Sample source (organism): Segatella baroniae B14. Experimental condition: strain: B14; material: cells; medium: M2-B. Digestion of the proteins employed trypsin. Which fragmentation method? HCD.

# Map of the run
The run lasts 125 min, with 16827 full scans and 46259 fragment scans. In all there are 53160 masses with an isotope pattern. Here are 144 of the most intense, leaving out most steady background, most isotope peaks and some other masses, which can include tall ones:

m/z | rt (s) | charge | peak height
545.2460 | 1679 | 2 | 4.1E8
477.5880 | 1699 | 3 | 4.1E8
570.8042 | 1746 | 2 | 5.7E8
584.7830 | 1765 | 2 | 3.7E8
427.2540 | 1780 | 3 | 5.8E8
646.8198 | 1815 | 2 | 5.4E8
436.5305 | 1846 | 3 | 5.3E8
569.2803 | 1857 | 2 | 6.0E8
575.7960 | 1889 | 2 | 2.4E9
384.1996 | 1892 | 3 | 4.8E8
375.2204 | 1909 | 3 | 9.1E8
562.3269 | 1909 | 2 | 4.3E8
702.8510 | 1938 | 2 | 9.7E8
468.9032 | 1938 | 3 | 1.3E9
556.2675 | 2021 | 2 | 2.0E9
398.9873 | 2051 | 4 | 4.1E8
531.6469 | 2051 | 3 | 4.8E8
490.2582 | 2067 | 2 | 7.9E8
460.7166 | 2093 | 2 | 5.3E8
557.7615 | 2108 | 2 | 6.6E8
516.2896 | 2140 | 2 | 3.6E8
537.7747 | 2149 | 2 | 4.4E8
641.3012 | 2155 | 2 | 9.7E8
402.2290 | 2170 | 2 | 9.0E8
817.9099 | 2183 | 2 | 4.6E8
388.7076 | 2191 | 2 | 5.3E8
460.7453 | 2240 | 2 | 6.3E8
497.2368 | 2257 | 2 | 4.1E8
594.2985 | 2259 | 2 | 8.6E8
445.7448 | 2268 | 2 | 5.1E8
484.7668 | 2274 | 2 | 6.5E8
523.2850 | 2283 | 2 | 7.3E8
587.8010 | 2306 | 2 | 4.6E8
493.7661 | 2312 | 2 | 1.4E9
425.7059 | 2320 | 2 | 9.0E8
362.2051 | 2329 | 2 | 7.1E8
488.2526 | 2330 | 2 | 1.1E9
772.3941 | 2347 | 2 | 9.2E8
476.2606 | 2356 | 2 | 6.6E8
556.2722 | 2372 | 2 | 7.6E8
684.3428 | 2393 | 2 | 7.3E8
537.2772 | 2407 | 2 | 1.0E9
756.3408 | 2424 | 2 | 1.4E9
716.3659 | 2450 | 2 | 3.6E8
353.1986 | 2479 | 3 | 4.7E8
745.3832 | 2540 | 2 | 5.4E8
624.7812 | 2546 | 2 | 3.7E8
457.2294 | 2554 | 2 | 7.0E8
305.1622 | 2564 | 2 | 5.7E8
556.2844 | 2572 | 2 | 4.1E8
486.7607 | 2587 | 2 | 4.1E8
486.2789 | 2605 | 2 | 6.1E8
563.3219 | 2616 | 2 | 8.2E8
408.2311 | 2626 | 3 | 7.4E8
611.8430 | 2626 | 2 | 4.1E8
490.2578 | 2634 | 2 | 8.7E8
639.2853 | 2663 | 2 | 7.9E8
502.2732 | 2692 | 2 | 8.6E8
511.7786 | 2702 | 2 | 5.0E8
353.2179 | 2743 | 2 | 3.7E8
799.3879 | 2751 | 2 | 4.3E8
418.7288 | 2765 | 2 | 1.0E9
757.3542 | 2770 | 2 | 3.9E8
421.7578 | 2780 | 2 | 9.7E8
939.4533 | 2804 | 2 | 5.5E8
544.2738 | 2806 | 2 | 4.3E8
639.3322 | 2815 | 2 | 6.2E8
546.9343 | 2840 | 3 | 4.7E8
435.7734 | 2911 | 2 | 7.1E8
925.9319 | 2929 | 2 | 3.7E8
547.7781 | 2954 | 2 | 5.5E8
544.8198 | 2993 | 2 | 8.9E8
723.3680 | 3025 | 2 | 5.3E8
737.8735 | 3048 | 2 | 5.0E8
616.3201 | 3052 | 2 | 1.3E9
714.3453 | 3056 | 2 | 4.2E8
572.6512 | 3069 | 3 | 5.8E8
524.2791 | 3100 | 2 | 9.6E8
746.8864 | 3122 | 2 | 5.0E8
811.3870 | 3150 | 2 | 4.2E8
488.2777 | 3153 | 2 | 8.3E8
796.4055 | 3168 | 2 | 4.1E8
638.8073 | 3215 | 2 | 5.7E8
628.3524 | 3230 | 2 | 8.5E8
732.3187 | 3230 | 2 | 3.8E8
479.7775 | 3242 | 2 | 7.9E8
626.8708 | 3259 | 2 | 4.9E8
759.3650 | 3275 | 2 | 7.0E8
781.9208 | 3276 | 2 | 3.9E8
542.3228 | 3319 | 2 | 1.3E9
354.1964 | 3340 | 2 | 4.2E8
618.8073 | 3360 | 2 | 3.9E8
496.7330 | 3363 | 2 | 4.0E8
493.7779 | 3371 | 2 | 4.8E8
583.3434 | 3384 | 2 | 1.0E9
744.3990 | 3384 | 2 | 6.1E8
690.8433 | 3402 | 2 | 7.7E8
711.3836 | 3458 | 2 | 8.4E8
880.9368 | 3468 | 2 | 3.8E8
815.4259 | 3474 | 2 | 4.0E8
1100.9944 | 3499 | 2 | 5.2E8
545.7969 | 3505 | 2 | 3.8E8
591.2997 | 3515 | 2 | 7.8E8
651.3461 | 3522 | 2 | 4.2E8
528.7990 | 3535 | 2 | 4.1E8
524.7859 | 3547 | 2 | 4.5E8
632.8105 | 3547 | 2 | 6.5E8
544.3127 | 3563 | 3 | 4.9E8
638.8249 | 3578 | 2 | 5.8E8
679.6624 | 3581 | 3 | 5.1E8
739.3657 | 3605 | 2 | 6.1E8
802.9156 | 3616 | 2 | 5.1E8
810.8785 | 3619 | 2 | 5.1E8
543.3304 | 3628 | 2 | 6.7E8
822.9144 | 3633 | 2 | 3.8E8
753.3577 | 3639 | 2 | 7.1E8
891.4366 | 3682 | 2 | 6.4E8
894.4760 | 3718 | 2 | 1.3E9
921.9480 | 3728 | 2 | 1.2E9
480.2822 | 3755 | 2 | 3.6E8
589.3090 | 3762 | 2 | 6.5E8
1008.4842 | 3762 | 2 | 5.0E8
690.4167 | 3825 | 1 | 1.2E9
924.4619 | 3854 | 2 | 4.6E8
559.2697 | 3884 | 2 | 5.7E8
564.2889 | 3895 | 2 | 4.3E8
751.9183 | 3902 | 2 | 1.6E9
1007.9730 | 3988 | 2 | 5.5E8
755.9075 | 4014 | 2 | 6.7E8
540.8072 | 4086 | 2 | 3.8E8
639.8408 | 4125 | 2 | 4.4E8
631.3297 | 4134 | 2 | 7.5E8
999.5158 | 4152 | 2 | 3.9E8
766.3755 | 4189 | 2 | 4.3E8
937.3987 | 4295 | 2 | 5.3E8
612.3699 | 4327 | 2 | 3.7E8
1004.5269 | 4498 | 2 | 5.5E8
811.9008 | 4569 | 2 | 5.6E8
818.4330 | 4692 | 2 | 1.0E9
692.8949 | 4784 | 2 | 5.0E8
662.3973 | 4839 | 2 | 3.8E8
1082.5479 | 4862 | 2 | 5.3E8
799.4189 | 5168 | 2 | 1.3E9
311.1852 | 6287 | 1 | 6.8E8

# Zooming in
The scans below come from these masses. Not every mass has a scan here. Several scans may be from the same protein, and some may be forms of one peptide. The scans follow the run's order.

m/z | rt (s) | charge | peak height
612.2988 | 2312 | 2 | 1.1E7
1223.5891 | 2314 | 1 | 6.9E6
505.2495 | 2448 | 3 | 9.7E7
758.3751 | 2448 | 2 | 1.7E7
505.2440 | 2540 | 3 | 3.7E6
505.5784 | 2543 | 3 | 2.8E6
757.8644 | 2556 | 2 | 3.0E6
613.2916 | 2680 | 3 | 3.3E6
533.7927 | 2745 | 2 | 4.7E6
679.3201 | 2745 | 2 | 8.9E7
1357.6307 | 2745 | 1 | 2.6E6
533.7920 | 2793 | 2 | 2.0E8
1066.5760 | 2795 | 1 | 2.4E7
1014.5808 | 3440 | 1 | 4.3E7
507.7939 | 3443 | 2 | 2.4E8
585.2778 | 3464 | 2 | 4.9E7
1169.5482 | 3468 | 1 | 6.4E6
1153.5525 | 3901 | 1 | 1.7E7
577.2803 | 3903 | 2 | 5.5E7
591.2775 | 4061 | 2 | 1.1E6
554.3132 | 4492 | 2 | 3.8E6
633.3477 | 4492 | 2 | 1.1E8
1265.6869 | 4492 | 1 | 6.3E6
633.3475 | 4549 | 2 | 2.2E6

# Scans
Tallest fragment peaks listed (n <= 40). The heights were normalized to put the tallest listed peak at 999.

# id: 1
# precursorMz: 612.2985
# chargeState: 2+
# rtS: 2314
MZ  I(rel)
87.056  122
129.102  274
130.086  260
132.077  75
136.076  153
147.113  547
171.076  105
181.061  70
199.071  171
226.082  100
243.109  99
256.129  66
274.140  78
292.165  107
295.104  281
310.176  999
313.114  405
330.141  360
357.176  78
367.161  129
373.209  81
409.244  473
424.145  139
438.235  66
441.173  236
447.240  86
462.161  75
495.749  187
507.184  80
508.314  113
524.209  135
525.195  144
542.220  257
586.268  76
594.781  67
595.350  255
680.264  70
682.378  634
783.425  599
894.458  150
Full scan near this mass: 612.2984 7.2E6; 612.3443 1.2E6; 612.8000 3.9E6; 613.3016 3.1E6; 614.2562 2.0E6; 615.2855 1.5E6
Fragment matches:
ion	m/z
y_1 +K	147.113
y_2 +Y	310.176
y_3 +V	409.244
y_4 +V	508.314
y_5 +S	595.350
y_6 +S	682.378
y_7 +T	783.425
b_2 +[-17.0265]-QS	199.071
b_3 +N	313.114
b_4 +Q	441.173
b_5 +T	542.220
y_1-H2O	129.102
y_1-NH3	130.086
y_2-H2O	292.165
y_8-NH3	894.458
y_8-H2O 2+	447.240
b_2-H2O	181.061
b_3-H2O	295.104
b_4-NH3	424.145
b_5-H2O	524.209
b_5-NH3	525.195
a_2	171.076
internal NQ	243.109
internal SSV-H2O	256.129
internal SSV	274.140
internal SNQ	330.141
internal SSVV	373.209
Imm-N	87.056
Imm-Y	136.076
Candidate: [-17.0265]-QSNQTSSVVYK
Match confidence: 99%

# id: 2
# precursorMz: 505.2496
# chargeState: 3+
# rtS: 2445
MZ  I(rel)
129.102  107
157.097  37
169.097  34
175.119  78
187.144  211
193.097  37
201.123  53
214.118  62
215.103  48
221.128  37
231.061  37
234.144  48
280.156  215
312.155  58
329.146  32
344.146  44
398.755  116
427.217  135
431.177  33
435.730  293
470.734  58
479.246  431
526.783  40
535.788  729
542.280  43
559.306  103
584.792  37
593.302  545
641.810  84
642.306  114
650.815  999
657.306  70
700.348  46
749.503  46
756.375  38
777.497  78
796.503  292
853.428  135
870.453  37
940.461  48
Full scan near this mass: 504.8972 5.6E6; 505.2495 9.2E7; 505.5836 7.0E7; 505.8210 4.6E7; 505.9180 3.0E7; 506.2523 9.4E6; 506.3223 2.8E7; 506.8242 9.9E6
Fragment matches:
ion	m/z
y_1 +R	175.119
y_4 +NNR	559.306
y_4 2+	280.156
y_7 +PVD	870.453
y_7 2+	435.730
y_8 2+ +S	479.246
y_9 2+ +L	535.788
y_10 2+ +D	593.302
y_11 2+ +D	650.815
y_12 2+ +V	700.348
b_3 +GGV	214.118
b_4 +D	329.146
y_4-NH3	542.280
y_5-NH3	657.306
y_6-NH3	756.375
y_7-NH3	853.428
y_7-NH3 2+	427.217
y_8-NH3	940.461
y_8-NH3 2+	470.734
y_9-H2O 2+	526.783
y_10-NH3 2+	584.792
y_11-H2O 2+	641.810
y_11-NH3 2+	642.306
internal GV-CO	129.102
internal GV	157.097
internal LS	201.123
internal VD	215.103
internal DD	231.061
internal PVD	312.155
internal DDL	344.146
internal DDLS	431.177
Candidate: GGVDDLSPVDNNRR
Match confidence: 99%

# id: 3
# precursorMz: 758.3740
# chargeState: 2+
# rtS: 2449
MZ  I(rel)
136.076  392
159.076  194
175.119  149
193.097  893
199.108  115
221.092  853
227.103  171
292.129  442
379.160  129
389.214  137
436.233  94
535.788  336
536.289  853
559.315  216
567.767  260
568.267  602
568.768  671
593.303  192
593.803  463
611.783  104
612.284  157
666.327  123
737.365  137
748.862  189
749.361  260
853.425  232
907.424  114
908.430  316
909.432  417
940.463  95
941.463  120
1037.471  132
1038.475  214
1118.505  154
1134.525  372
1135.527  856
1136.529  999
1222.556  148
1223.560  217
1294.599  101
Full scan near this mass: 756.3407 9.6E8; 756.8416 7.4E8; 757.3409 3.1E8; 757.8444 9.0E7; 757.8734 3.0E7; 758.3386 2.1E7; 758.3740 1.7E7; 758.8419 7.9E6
Fragment matches:
ion	m/z
y_1 +R	175.119
y_4 +NNR	559.315
y_9 2+	535.788
y_10 2+ +D	593.303
y_7-NH3	853.425
y_8-NH3	940.463
parent-NH3 2+	748.862
y_9 2+ isotope	536.289
y_10 2+ isotope	593.803
parent-NH3 2+ isotope	749.361
y_8-NH3 isotope	941.463
Candidate: GGVDDLSPVDNNRR as its M+2 isotope
Match confidence: 85%

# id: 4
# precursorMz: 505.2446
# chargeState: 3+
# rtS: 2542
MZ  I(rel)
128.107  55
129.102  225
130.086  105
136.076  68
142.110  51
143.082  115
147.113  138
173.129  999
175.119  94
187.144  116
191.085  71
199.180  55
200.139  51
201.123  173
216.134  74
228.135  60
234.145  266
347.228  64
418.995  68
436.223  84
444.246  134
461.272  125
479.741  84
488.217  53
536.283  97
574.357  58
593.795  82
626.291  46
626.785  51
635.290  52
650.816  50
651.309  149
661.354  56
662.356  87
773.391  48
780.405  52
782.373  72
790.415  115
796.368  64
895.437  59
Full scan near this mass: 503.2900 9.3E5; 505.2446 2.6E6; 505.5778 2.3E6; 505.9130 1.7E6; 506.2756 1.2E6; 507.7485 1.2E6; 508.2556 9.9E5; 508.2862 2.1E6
Fragment matches:
ion	m/z
y_1 +R	175.119
y_6	773.391
y_11 2+	650.816
Candidate: GGVDDLSPVDNNRR
Match confidence: 60%

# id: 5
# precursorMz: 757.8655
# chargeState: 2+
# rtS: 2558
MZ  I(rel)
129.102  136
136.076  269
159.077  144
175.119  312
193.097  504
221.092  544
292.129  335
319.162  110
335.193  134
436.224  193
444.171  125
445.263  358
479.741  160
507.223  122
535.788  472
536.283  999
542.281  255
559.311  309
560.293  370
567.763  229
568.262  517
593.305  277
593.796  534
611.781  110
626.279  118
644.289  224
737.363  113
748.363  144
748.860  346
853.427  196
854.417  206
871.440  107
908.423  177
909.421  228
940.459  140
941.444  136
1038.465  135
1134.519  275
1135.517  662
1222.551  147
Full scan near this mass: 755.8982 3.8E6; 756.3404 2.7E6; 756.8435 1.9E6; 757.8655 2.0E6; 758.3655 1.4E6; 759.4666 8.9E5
Against scan 2, the neutral mass is about 0.99 Da heavier. The peaks in common include that scan's y_1. Moved by the same mass, divided by the ion's charge: scan 2's y_4 to 560.293, y_7 to 871.440, y_7 2+ to 436.224, y_8 2+ to 479.741, y_9 2+ to 536.283.
Fragment matches:
ion	m/z
y_1 +R	175.119
y_3 +NR	445.263
y_4 +N[+0.9840]	560.293
y_7 +PVD	871.440
y_7 2+	436.224
y_8 2+ +S	479.741
y_9 2+ +L	536.283
y_10 2+ +D	593.796
b_5	444.171
b_7 +LS	644.289
y_4-H2O	542.281
y_7-H2O	853.427
y_7-NH3	854.417
y_8-H2O	940.459
y_8-NH3	941.444
b_7-H2O	626.279
parent-H2O 2+	748.860
Candidate: GGVDDLSPVDN[+0.9840]NRR
Match confidence: 98%

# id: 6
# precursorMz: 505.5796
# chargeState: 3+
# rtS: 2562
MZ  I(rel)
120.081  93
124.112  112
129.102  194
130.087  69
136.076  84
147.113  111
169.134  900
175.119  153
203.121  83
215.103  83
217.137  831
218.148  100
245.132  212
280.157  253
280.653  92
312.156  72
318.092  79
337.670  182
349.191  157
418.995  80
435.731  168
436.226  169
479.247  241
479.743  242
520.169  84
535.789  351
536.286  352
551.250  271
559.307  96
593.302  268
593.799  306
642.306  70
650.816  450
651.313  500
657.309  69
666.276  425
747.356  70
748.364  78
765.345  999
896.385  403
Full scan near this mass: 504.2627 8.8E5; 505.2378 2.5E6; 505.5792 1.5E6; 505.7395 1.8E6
Fragment matches:
ion	m/z
y_1 +R	175.119
y_4 2+ +N[+0.9840]NR	280.653
y_7 2+ +PVD	436.226
y_8 2+ +S	479.743
y_9 2+ +L	536.286
y_10 2+ +D	593.799
y_11 2+ +D	651.313
y_5-H2O	657.309
y_11-H2O 2+	642.306
internal PVD	312.156
Candidate: GGVDDLSPVDN[+0.9840]NRR
Match confidence: 20%
Other possibilities: GGVDDLSPVDNN[+0.9840]RR (prob. 10%)
The doubt is over which residue is modified.

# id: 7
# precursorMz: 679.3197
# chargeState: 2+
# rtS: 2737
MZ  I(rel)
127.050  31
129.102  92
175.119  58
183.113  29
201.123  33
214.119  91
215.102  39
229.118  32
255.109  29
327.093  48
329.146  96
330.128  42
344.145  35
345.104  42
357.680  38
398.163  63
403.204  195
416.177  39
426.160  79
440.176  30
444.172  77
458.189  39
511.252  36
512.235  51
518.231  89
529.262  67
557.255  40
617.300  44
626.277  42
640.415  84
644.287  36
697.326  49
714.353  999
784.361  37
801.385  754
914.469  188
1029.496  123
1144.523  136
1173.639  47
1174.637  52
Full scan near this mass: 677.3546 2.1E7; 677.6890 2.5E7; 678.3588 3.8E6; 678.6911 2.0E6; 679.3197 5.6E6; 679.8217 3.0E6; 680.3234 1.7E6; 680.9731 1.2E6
Compared with scan 2, the neutral mass is about 156.10 Da lighter. The peaks in common include scan 2's b_3, b_4 and y_1. Moved by the same mass, divided by the ion's charge: scan 2's y_4 to 403.204 (y_3 here), y_7 to 714.353 (y_6 here), y_7 2+ to 357.680 (y_6 2+ here).
Fragment matches:
ion	m/z
y_1 +R	175.119
y_3 +NN	403.204
y_4 +D	518.231
y_5 +V	617.300
y_6 +P	714.353
y_6 2+	357.680
y_7 +S	801.385
y_8 +L	914.469
y_9 +D	1029.496
y_10 +D	1144.523
b_3 +GGV	214.119
b_4 +D	329.146
b_5 +D	444.172
b_6 +L	557.255
b_7 +S	644.287
y_6-NH3	697.326
y_7-NH3	784.361
b_5-H2O	426.160
b_7-H2O	626.277
a_5	416.177
a_6	529.262
internal LS-H2O	183.113
internal LS	201.123
internal VD	215.102
internal DL	229.118
internal VDD	330.128
internal DDL	344.145
Candidate: GGVDDLSPVDNNR
Match confidence: 99%

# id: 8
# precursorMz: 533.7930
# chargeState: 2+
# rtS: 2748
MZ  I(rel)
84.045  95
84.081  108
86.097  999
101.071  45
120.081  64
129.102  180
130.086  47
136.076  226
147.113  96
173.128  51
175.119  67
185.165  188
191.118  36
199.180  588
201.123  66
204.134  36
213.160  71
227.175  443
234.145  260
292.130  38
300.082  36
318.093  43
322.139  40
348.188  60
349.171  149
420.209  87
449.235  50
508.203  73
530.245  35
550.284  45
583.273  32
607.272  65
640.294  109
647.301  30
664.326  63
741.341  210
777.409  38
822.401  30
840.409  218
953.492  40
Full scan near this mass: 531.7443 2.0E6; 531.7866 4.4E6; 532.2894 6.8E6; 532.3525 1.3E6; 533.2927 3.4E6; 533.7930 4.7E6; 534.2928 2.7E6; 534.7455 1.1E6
Fragment matches:
ion	m/z
y_1 +K	147.113
y_2 +S	234.145
y_3 +D	349.171
y_4 +A	420.209
y_5 +Y	583.273
y_6 +G	640.294
y_7 +T	741.341
y_8 +V	840.409
y_9 +L	953.492
b_2 +IL	227.175
y_1-H2O	129.102
y_1-NH3	130.086
y_8-H2O	822.401
a_2	199.180
internal VT-CO	173.128
internal LV-CO	185.165
internal VT	201.123
internal LV	213.160
internal GYA	292.130
internal TGY	322.139
Imm-K-NH3	84.081
Imm-L/I	86.097
Imm-Y	136.076
Candidate: ILVTGYADSK
Match confidence: 99%

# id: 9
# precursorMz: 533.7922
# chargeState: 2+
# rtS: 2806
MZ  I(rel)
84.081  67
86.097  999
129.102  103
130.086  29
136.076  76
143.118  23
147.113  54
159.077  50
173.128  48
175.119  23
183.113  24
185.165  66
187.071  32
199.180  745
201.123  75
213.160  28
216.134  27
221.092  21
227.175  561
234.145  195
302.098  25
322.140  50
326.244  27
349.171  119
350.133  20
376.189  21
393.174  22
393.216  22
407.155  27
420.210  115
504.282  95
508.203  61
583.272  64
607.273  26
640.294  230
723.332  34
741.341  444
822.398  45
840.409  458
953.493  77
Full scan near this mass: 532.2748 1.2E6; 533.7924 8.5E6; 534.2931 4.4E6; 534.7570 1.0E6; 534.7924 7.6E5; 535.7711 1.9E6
The same precursor as scan 8. Shared peaks include scan 8's y_2, y_3, y_4, y_5, y_6, y_7, y_8 and y_9.
Fragment matches:
ion	m/z
y_1 +K	147.113
y_2 +S	234.145
y_3 +D	349.171
y_4 +A	420.210
y_5 +Y	583.272
y_6 +G	640.294
y_7 +T	741.341
y_8 +V	840.409
y_9 +L	953.493
b_2 +IL	227.175
b_3 +V	326.244
y_1-H2O	129.102
y_1-NH3	130.086
y_2-H2O	216.134
y_7-H2O	723.332
y_8-H2O	822.398
a_2	199.180
internal TG	159.077
internal VT-CO	173.128
internal VT-H2O	183.113
internal LV-CO	185.165
internal AD	187.071
internal VT	201.123
internal LV	213.160
internal GY	221.092
internal TGY	322.140
internal YAD	350.133
internal TGYA	393.174
internal GYAD	407.155
Imm-K-NH3	84.081
Imm-L/I	86.097
Imm-Y	136.076
Candidate: ILVTGYADSK
Match confidence: 99%

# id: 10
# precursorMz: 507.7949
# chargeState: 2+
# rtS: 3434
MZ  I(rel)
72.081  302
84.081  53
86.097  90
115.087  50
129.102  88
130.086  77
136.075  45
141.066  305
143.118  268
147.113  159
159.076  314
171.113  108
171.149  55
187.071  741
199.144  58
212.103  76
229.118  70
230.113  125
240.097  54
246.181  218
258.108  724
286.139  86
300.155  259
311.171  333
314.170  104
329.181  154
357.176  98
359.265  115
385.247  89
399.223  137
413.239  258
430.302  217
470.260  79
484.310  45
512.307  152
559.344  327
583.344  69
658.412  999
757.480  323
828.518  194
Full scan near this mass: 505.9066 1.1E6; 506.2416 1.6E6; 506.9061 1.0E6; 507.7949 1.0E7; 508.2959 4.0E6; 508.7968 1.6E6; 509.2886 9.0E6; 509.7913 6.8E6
Fragment matches:
ion	m/z
y_1 +K	147.113
y_2 +V	246.181
y_3 +L	359.265
y_4 +A	430.302
y_5 +E	559.344
y_6 +V	658.412
y_7 +V	757.480
y_8 +A	828.518
b_2 +AD	187.071
b_3 +A	258.108
b_4 +V	357.176
y_1-H2O	129.102
y_1-NH3	130.086
b_3-H2O	240.097
a_2	159.076
a_3	230.113
a_4	329.181
internal AV-CO	143.118
internal AV	171.113
internal VV-CO	171.149
internal VV	199.144
internal VE	229.118
internal DAV	286.139
internal VEA	300.155
internal EAL	314.170
internal AVVE	399.223
internal VEAL	413.239
Imm-V	72.081
Imm-K-NH3	84.081
Imm-L/I	86.097
Candidate: ADAVVEALVK
Match confidence: 99%

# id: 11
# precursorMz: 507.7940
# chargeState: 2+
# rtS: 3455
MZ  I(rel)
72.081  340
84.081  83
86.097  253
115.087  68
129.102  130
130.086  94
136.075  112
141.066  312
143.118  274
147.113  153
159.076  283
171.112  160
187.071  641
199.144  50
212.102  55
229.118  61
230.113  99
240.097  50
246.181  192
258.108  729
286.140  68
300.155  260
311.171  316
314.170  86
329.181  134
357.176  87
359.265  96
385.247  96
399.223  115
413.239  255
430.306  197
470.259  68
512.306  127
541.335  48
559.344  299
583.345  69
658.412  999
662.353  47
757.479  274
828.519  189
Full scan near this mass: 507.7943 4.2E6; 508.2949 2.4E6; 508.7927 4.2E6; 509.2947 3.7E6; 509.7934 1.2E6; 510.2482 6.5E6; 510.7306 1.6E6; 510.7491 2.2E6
Same precursor as scan 10 and at about the same time. The peaks in common include that scan's y_1, y_2, y_3, y_4, y_5, y_6, y_7 and y_8.
Fragment matches:
ion	m/z
y_1 +K	147.113
y_2 +V	246.181
y_3 +L	359.265
y_4 +A	430.306
y_5 +E	559.344
y_6 +V	658.412
y_7 +V	757.479
y_8 +A	828.519
b_2 +AD	187.071
b_3 +A	258.108
b_4 +V	357.176
y_1-H2O	129.102
y_1-NH3	130.086
y_5-H2O	541.335
b_3-H2O	240.097
a_2	159.076
a_3	230.113
a_4	329.181
internal AV-CO	143.118
internal AV	171.112
internal VV	199.144
internal VE	229.118
internal DAV	286.140
internal VEA	300.155
internal EAL	314.170
internal AVVE	399.223
internal VEAL	413.239
Imm-V	72.081
Imm-K-NH3	84.081
Imm-L/I	86.097
Candidate: ADAVVEALVK
Match confidence: 99%

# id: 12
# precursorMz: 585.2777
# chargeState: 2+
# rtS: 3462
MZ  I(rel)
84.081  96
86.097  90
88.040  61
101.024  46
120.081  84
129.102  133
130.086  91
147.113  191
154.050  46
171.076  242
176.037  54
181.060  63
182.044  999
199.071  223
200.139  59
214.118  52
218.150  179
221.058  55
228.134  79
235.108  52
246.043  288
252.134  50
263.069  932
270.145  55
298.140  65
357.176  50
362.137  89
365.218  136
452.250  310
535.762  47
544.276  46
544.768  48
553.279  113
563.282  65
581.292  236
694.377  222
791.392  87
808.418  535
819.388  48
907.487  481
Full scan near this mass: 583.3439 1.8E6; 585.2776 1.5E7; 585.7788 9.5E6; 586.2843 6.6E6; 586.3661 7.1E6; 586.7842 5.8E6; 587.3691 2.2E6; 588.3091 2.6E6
Fragment matches:
ion	m/z
y_1 +K	147.113
y_2 +A	218.150
y_3 +F	365.218
y_4 +S	452.250
y_5 +E	581.292
y_6 +L	694.377
y_7 +N	808.418
y_8 +V	907.487
b_2 +DM[+15.9949]	263.069
b_3 +V	362.137
y_1-H2O	129.102
y_1-NH3	130.086
y_2-H2O	200.139
y_5-H2O	563.282
y_7-NH3	791.392
b_2-CH4SO	199.071
b_3-CH4SO	298.140
a_1	88.040
parent-CH4SO 2+	553.279
internal VN	214.118
internal NL	228.134
internal SF	235.108
internal NLE	357.176
Imm-K-NH3	84.081
Imm-L/I	86.097
Imm-F	120.081
Candidate: DM[+15.9949]VNLESFAK
Match confidence: 99%

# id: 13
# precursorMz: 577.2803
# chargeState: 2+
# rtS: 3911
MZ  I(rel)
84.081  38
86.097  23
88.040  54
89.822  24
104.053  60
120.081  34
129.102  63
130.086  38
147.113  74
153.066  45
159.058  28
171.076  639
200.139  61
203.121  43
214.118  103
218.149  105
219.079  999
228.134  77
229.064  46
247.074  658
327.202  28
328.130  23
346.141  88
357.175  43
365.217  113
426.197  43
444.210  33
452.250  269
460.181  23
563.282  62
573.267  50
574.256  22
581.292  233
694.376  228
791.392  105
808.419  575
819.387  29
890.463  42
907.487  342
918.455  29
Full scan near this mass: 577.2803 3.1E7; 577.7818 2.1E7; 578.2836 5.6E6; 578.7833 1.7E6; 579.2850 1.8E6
Against scan 12, this peptide measures about 15.99 Da lighter. The peaks in common include scan 12's y_1, y_2, y_3, y_4, y_5, y_6, y_7 and y_8. Shifted by that mass: scan 12's b_2 to 247.074, b_3 to 346.141.
Fragment matches:
ion	m/z
y_1 +K	147.113
y_2 +A	218.149
y_3 +F	365.217
y_4 +S	452.250
y_5 +E	581.292
y_6 +L	694.376
y_7 +N	808.419
y_8 +V	907.487
b_2 +DM	247.074
b_3 +V	346.141
b_4 +N	460.181
b_5 +L	573.267
y_1-H2O	129.102
y_1-NH3	130.086
y_2-H2O	200.139
y_5-H2O	563.282
y_7-NH3	791.392
y_8-NH3	890.463
b_2-H2O	229.064
b_3-H2O	328.130
a_1	88.040
a_2	219.079
internal VN	214.118
internal NL	228.134
internal VNL	327.202
internal NLE	357.175
internal NLES	444.210
Imm-K-NH3	84.081
Imm-L/I	86.097
Imm-M	104.053
Imm-F	120.081
Candidate: DMVNLESFAK
Match confidence: 99%

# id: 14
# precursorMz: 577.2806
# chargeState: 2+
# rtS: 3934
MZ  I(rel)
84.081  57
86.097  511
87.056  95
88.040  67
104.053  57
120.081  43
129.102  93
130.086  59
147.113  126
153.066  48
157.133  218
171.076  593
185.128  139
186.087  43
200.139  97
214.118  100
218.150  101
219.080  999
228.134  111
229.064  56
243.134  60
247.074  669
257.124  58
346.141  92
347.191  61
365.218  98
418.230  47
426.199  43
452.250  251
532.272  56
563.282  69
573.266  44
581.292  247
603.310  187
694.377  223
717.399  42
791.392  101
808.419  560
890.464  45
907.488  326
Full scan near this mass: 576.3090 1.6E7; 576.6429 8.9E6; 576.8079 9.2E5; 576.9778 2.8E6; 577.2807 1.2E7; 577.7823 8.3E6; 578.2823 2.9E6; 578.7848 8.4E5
Same precursor as scan 13 and at about the same time. The peaks in common include that scan's y_1, y_2, y_3, y_4, y_5, y_6, y_7 and y_8.
Fragment matches:
ion	m/z
y_1 +K	147.113
y_2 +A	218.150
y_3 +F	365.218
y_4 +S	452.250
y_5 +E	581.292
y_6 +L	694.377
y_7 +N	808.419
y_8 +V	907.488
b_2 +DM	247.074
b_3 +V	346.141
b_5 +NL	573.266
y_1-H2O	129.102
y_1-NH3	130.086
y_2-H2O	200.139
y_5-H2O	563.282
y_7-NH3	791.392
y_8-NH3	890.464
b_2-H2O	229.064
a_1	88.040
a_2	219.080
internal VN	214.118
internal NL	228.134
internal LE	243.134
Imm-K-NH3	84.081
Imm-L/I	86.097
Imm-N	87.056
Imm-M	104.053
Imm-F	120.081
Candidate: DMVNLESFAK
Match confidence: 99%
Looks chimeric with: ALLEQNLNNLANAAEK (3+), giving b_2 185.128, y_3 347.191, y_4 418.230, y_5 532.272, y_6 603.310

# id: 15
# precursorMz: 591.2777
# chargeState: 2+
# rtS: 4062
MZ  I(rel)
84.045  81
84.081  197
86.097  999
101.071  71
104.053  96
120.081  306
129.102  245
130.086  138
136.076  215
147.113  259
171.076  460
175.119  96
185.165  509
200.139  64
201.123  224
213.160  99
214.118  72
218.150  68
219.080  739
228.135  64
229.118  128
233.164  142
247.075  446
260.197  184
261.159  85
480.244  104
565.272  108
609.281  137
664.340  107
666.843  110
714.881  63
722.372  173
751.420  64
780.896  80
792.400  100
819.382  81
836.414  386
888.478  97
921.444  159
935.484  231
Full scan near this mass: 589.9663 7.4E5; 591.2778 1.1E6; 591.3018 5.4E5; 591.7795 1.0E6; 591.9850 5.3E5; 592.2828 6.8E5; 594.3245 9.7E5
Relative to scan 14, this peptide measures about 27.99 Da heavier. Recurring here: that scan's b_2, y_1 and y_2. Shifted by that mass: that scan's y_4 to 480.244, y_6 to 722.372, y_7 to 836.414, y_8 to 935.484.
Fragment matches:
ion	m/z
y_1 +K	147.113
y_2 +A	218.150
y_4 +S[+27.9949]F	480.244
y_6 +LE	722.372
y_7 +N	836.414
y_8 +V	935.484
b_2 +DM	247.075
y_1-H2O	129.102
y_1-NH3	130.086
y_2-H2O	200.139
y_2-NH3	201.123
y_7-NH3	819.382
a_2	219.080
internal VN	214.118
internal NL	228.135
Imm-E-H2O	84.045
Imm-K-NH3	84.081
Imm-L/I	86.097
Imm-M	104.053
Imm-F	120.081
Candidate: DMVNLES[+27.9949]FAK
Match confidence: 90%

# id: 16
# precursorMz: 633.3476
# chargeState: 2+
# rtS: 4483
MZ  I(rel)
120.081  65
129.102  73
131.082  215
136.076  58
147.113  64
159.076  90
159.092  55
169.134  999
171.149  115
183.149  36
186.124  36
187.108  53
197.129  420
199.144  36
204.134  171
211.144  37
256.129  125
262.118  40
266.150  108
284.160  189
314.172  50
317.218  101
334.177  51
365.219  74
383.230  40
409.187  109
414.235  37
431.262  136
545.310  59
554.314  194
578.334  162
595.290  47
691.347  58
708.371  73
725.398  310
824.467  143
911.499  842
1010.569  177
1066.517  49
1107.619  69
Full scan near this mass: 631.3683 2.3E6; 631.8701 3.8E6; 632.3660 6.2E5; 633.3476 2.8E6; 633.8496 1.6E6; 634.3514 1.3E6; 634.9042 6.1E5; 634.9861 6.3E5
Fragment matches:
ion	m/z
y_1 +K	147.113
y_2 +G	204.134
y_3 +I	317.218
y_4 +N	431.262
y_5 +F	578.334
y_6 +F	725.398
y_7 +V	824.467
y_8 +S	911.499
y_9 +V	1010.569
y_10 +P	1107.619
y_10 2+	554.314
b_2 +SA	159.076
b_3 +P	256.129
y_1-H2O	129.102
y_2-H2O	186.124
y_2-NH3	187.108
y_4-NH3	414.235
y_6-NH3	708.371
y_10-H2O 2+	545.310
a_2	131.082
internal PV-CO	169.134
internal PV	197.129
internal FN	262.118
internal PVS-H2O	266.150
internal PVS	284.160
internal SVF	334.177
internal PVSV	383.230
internal FFN	409.187
Imm-F	120.081
Candidate: SAPVSVFFNIGK
Match confidence: 99%

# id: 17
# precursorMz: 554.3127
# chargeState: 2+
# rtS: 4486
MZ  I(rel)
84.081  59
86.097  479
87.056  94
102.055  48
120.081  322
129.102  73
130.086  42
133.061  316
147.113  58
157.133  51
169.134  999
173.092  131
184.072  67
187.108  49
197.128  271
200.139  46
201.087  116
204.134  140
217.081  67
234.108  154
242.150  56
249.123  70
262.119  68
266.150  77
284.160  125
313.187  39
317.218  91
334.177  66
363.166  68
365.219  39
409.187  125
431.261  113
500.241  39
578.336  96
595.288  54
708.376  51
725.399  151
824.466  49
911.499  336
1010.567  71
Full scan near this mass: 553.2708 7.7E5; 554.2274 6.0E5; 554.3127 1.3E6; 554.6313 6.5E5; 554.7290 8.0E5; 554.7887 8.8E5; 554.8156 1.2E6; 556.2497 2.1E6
Compared with scan 16, the neutral mass is about 158.07 Da lighter. The two peak together, so the shorter may have broken off the longer in the ion source. Recurring here: scan 16's y_2, y_3, y_4, y_5, y_6, y_7, y_8 and y_9.
Fragment matches:
ion	m/z
y_1 +K	147.113
y_2 +G	204.134
y_3 +I	317.218
y_4 +N	431.261
y_5 +F	578.336
y_6 +F	725.399
y_7 +V	824.466
y_8 +S	911.499
y_9 +V	1010.567
b_2 +PV	197.128
b_3 +S	284.160
y_1-H2O	129.102
y_1-NH3	130.086
y_2-NH3	187.108
y_6-NH3	708.376
b_3-H2O	266.150
b_4-H2O	365.219
a_2	169.134
internal FN	262.119
internal SVF	334.177
internal FFN	409.187
Imm-K-NH3	84.081
Imm-L/I	86.097
Imm-N	87.056
Imm-F	120.081
Candidate: PVSVFFNIGK
Match confidence: 99%

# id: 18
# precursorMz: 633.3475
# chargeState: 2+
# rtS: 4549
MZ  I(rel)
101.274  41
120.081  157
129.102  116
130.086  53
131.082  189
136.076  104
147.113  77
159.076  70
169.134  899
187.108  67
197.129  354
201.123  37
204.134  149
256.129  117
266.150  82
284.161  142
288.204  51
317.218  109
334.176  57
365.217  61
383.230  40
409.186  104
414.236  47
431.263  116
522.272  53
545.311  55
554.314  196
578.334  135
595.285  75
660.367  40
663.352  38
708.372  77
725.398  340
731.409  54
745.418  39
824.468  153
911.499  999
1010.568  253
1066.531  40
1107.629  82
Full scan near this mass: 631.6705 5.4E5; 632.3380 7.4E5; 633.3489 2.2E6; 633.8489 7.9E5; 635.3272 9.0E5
Same precursor as scan 16. The peaks in common include scan 16's y_4, y_5, y_6, y_7, y_8, y_9, y_10 and y_10 2+.
Fragment matches:
ion	m/z
y_1 +K	147.113
y_2 +G	204.134
y_3 +I	317.218
y_4 +N	431.263
y_5 +F	578.334
y_6 +F	725.398
y_7 +V	824.468
y_8 +S	911.499
y_9 +V	1010.568
y_10 +P	1107.629
y_10 2+	554.314
b_2 +SA	159.076
b_3 +P	256.129
y_1-H2O	129.102
y_1-NH3	130.086
y_2-NH3	187.108
y_4-NH3	414.236
y_6-NH3	708.372
y_10-H2O 2+	545.311
a_2	131.082
internal PV-CO	169.134
internal PV	197.129
internal PVS-H2O	266.150
internal PVS	284.161
internal SVF	334.176
internal PVSV	383.230
internal FFN	409.186
internal FFNI	522.272
Imm-F	120.081
Candidate: SAPVSVFFNIGK
Match confidence: 99%

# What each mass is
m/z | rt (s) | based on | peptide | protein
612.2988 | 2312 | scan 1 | [-17.0265]-QSNQTSSVVYK | Putative immunoreactive 42kD antigen PG33 (D8DWM4)
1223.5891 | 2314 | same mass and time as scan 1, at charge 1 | [-17.0265]-QSNQTSSVVYK | Putative immunoreactive 42kD antigen PG33 (D8DWM4)
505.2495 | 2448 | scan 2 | GGVDDLSPVDNNRR | Putative immunoreactive 42kD antigen PG33 (D8DWM4)
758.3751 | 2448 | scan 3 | GGVDDLSPVDNNRR as its M+2 isotope | Putative immunoreactive 42kD antigen PG33 (D8DWM4)
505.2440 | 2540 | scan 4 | GGVDDLSPVDNNRR (uncertain) | Putative immunoreactive 42kD antigen PG33 (D8DWM4), if the peptide is right
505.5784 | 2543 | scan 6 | GGVDDLSPVDN[+0.9840]NRR (only a guess) | Putative immunoreactive 42kD antigen PG33 (D8DWM4), if the peptide is right
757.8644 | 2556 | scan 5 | GGVDDLSPVDN[+0.9840]NRR | Putative immunoreactive 42kD antigen PG33 (D8DWM4)
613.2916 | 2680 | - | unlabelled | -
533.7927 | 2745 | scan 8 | ILVTGYADSK | Putative immunoreactive 42kD antigen PG33 (D8DWM4)
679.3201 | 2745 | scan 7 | GGVDDLSPVDNNR | Putative immunoreactive 42kD antigen PG33 (D8DWM4)
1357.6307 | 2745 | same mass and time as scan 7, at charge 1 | GGVDDLSPVDNNR | Putative immunoreactive 42kD antigen PG33 (D8DWM4)
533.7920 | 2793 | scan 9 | ILVTGYADSK | Putative immunoreactive 42kD antigen PG33 (D8DWM4)
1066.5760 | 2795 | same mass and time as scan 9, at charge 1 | ILVTGYADSK | Putative immunoreactive 42kD antigen PG33 (D8DWM4)
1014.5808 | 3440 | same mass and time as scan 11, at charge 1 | ADAVVEALVK | Putative immunoreactive 42kD antigen PG33 (D8DWM4)
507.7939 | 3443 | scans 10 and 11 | ADAVVEALVK | Putative immunoreactive 42kD antigen PG33 (D8DWM4)
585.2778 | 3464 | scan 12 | DM[+15.9949]VNLESFAK | Putative immunoreactive 42kD antigen PG33 (D8DWM4)
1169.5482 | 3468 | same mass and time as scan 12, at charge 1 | DM[+15.9949]VNLESFAK | Putative immunoreactive 42kD antigen PG33 (D8DWM4)
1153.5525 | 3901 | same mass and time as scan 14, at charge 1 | DMVNLESFAK | Putative immunoreactive 42kD antigen PG33 (D8DWM4)
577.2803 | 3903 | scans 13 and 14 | DMVNLESFAK | Putative immunoreactive 42kD antigen PG33 (D8DWM4)
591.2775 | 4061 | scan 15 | DMVNLES[+27.9949]FAK | Putative immunoreactive 42kD antigen PG33 (D8DWM4)
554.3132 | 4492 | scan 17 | PVSVFFNIGK | Putative immunoreactive 42kD antigen PG33 (D8DWM4)
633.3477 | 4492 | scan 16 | SAPVSVFFNIGK | Putative immunoreactive 42kD antigen PG33 (D8DWM4)
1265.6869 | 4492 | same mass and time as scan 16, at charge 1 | SAPVSVFFNIGK | Putative immunoreactive 42kD antigen PG33 (D8DWM4)
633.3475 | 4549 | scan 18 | SAPVSVFFNIGK | Putative immunoreactive 42kD antigen PG33 (D8DWM4)

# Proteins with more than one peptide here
- Scans 1, 2, 3, 5, 7, 8, 9, 10, 11, 12, 13, 14, 15, 16, 17 and 18: 8 peptides of Putative immunoreactive 42kD antigen PG33 (PBR_2058, D8DWM4, Segatella baroniae). These scans cover residues 268-290, 298-307, 316-325, 340-349 and 363-376 of its 382 residues. Scans 4 and 6 may belong here too.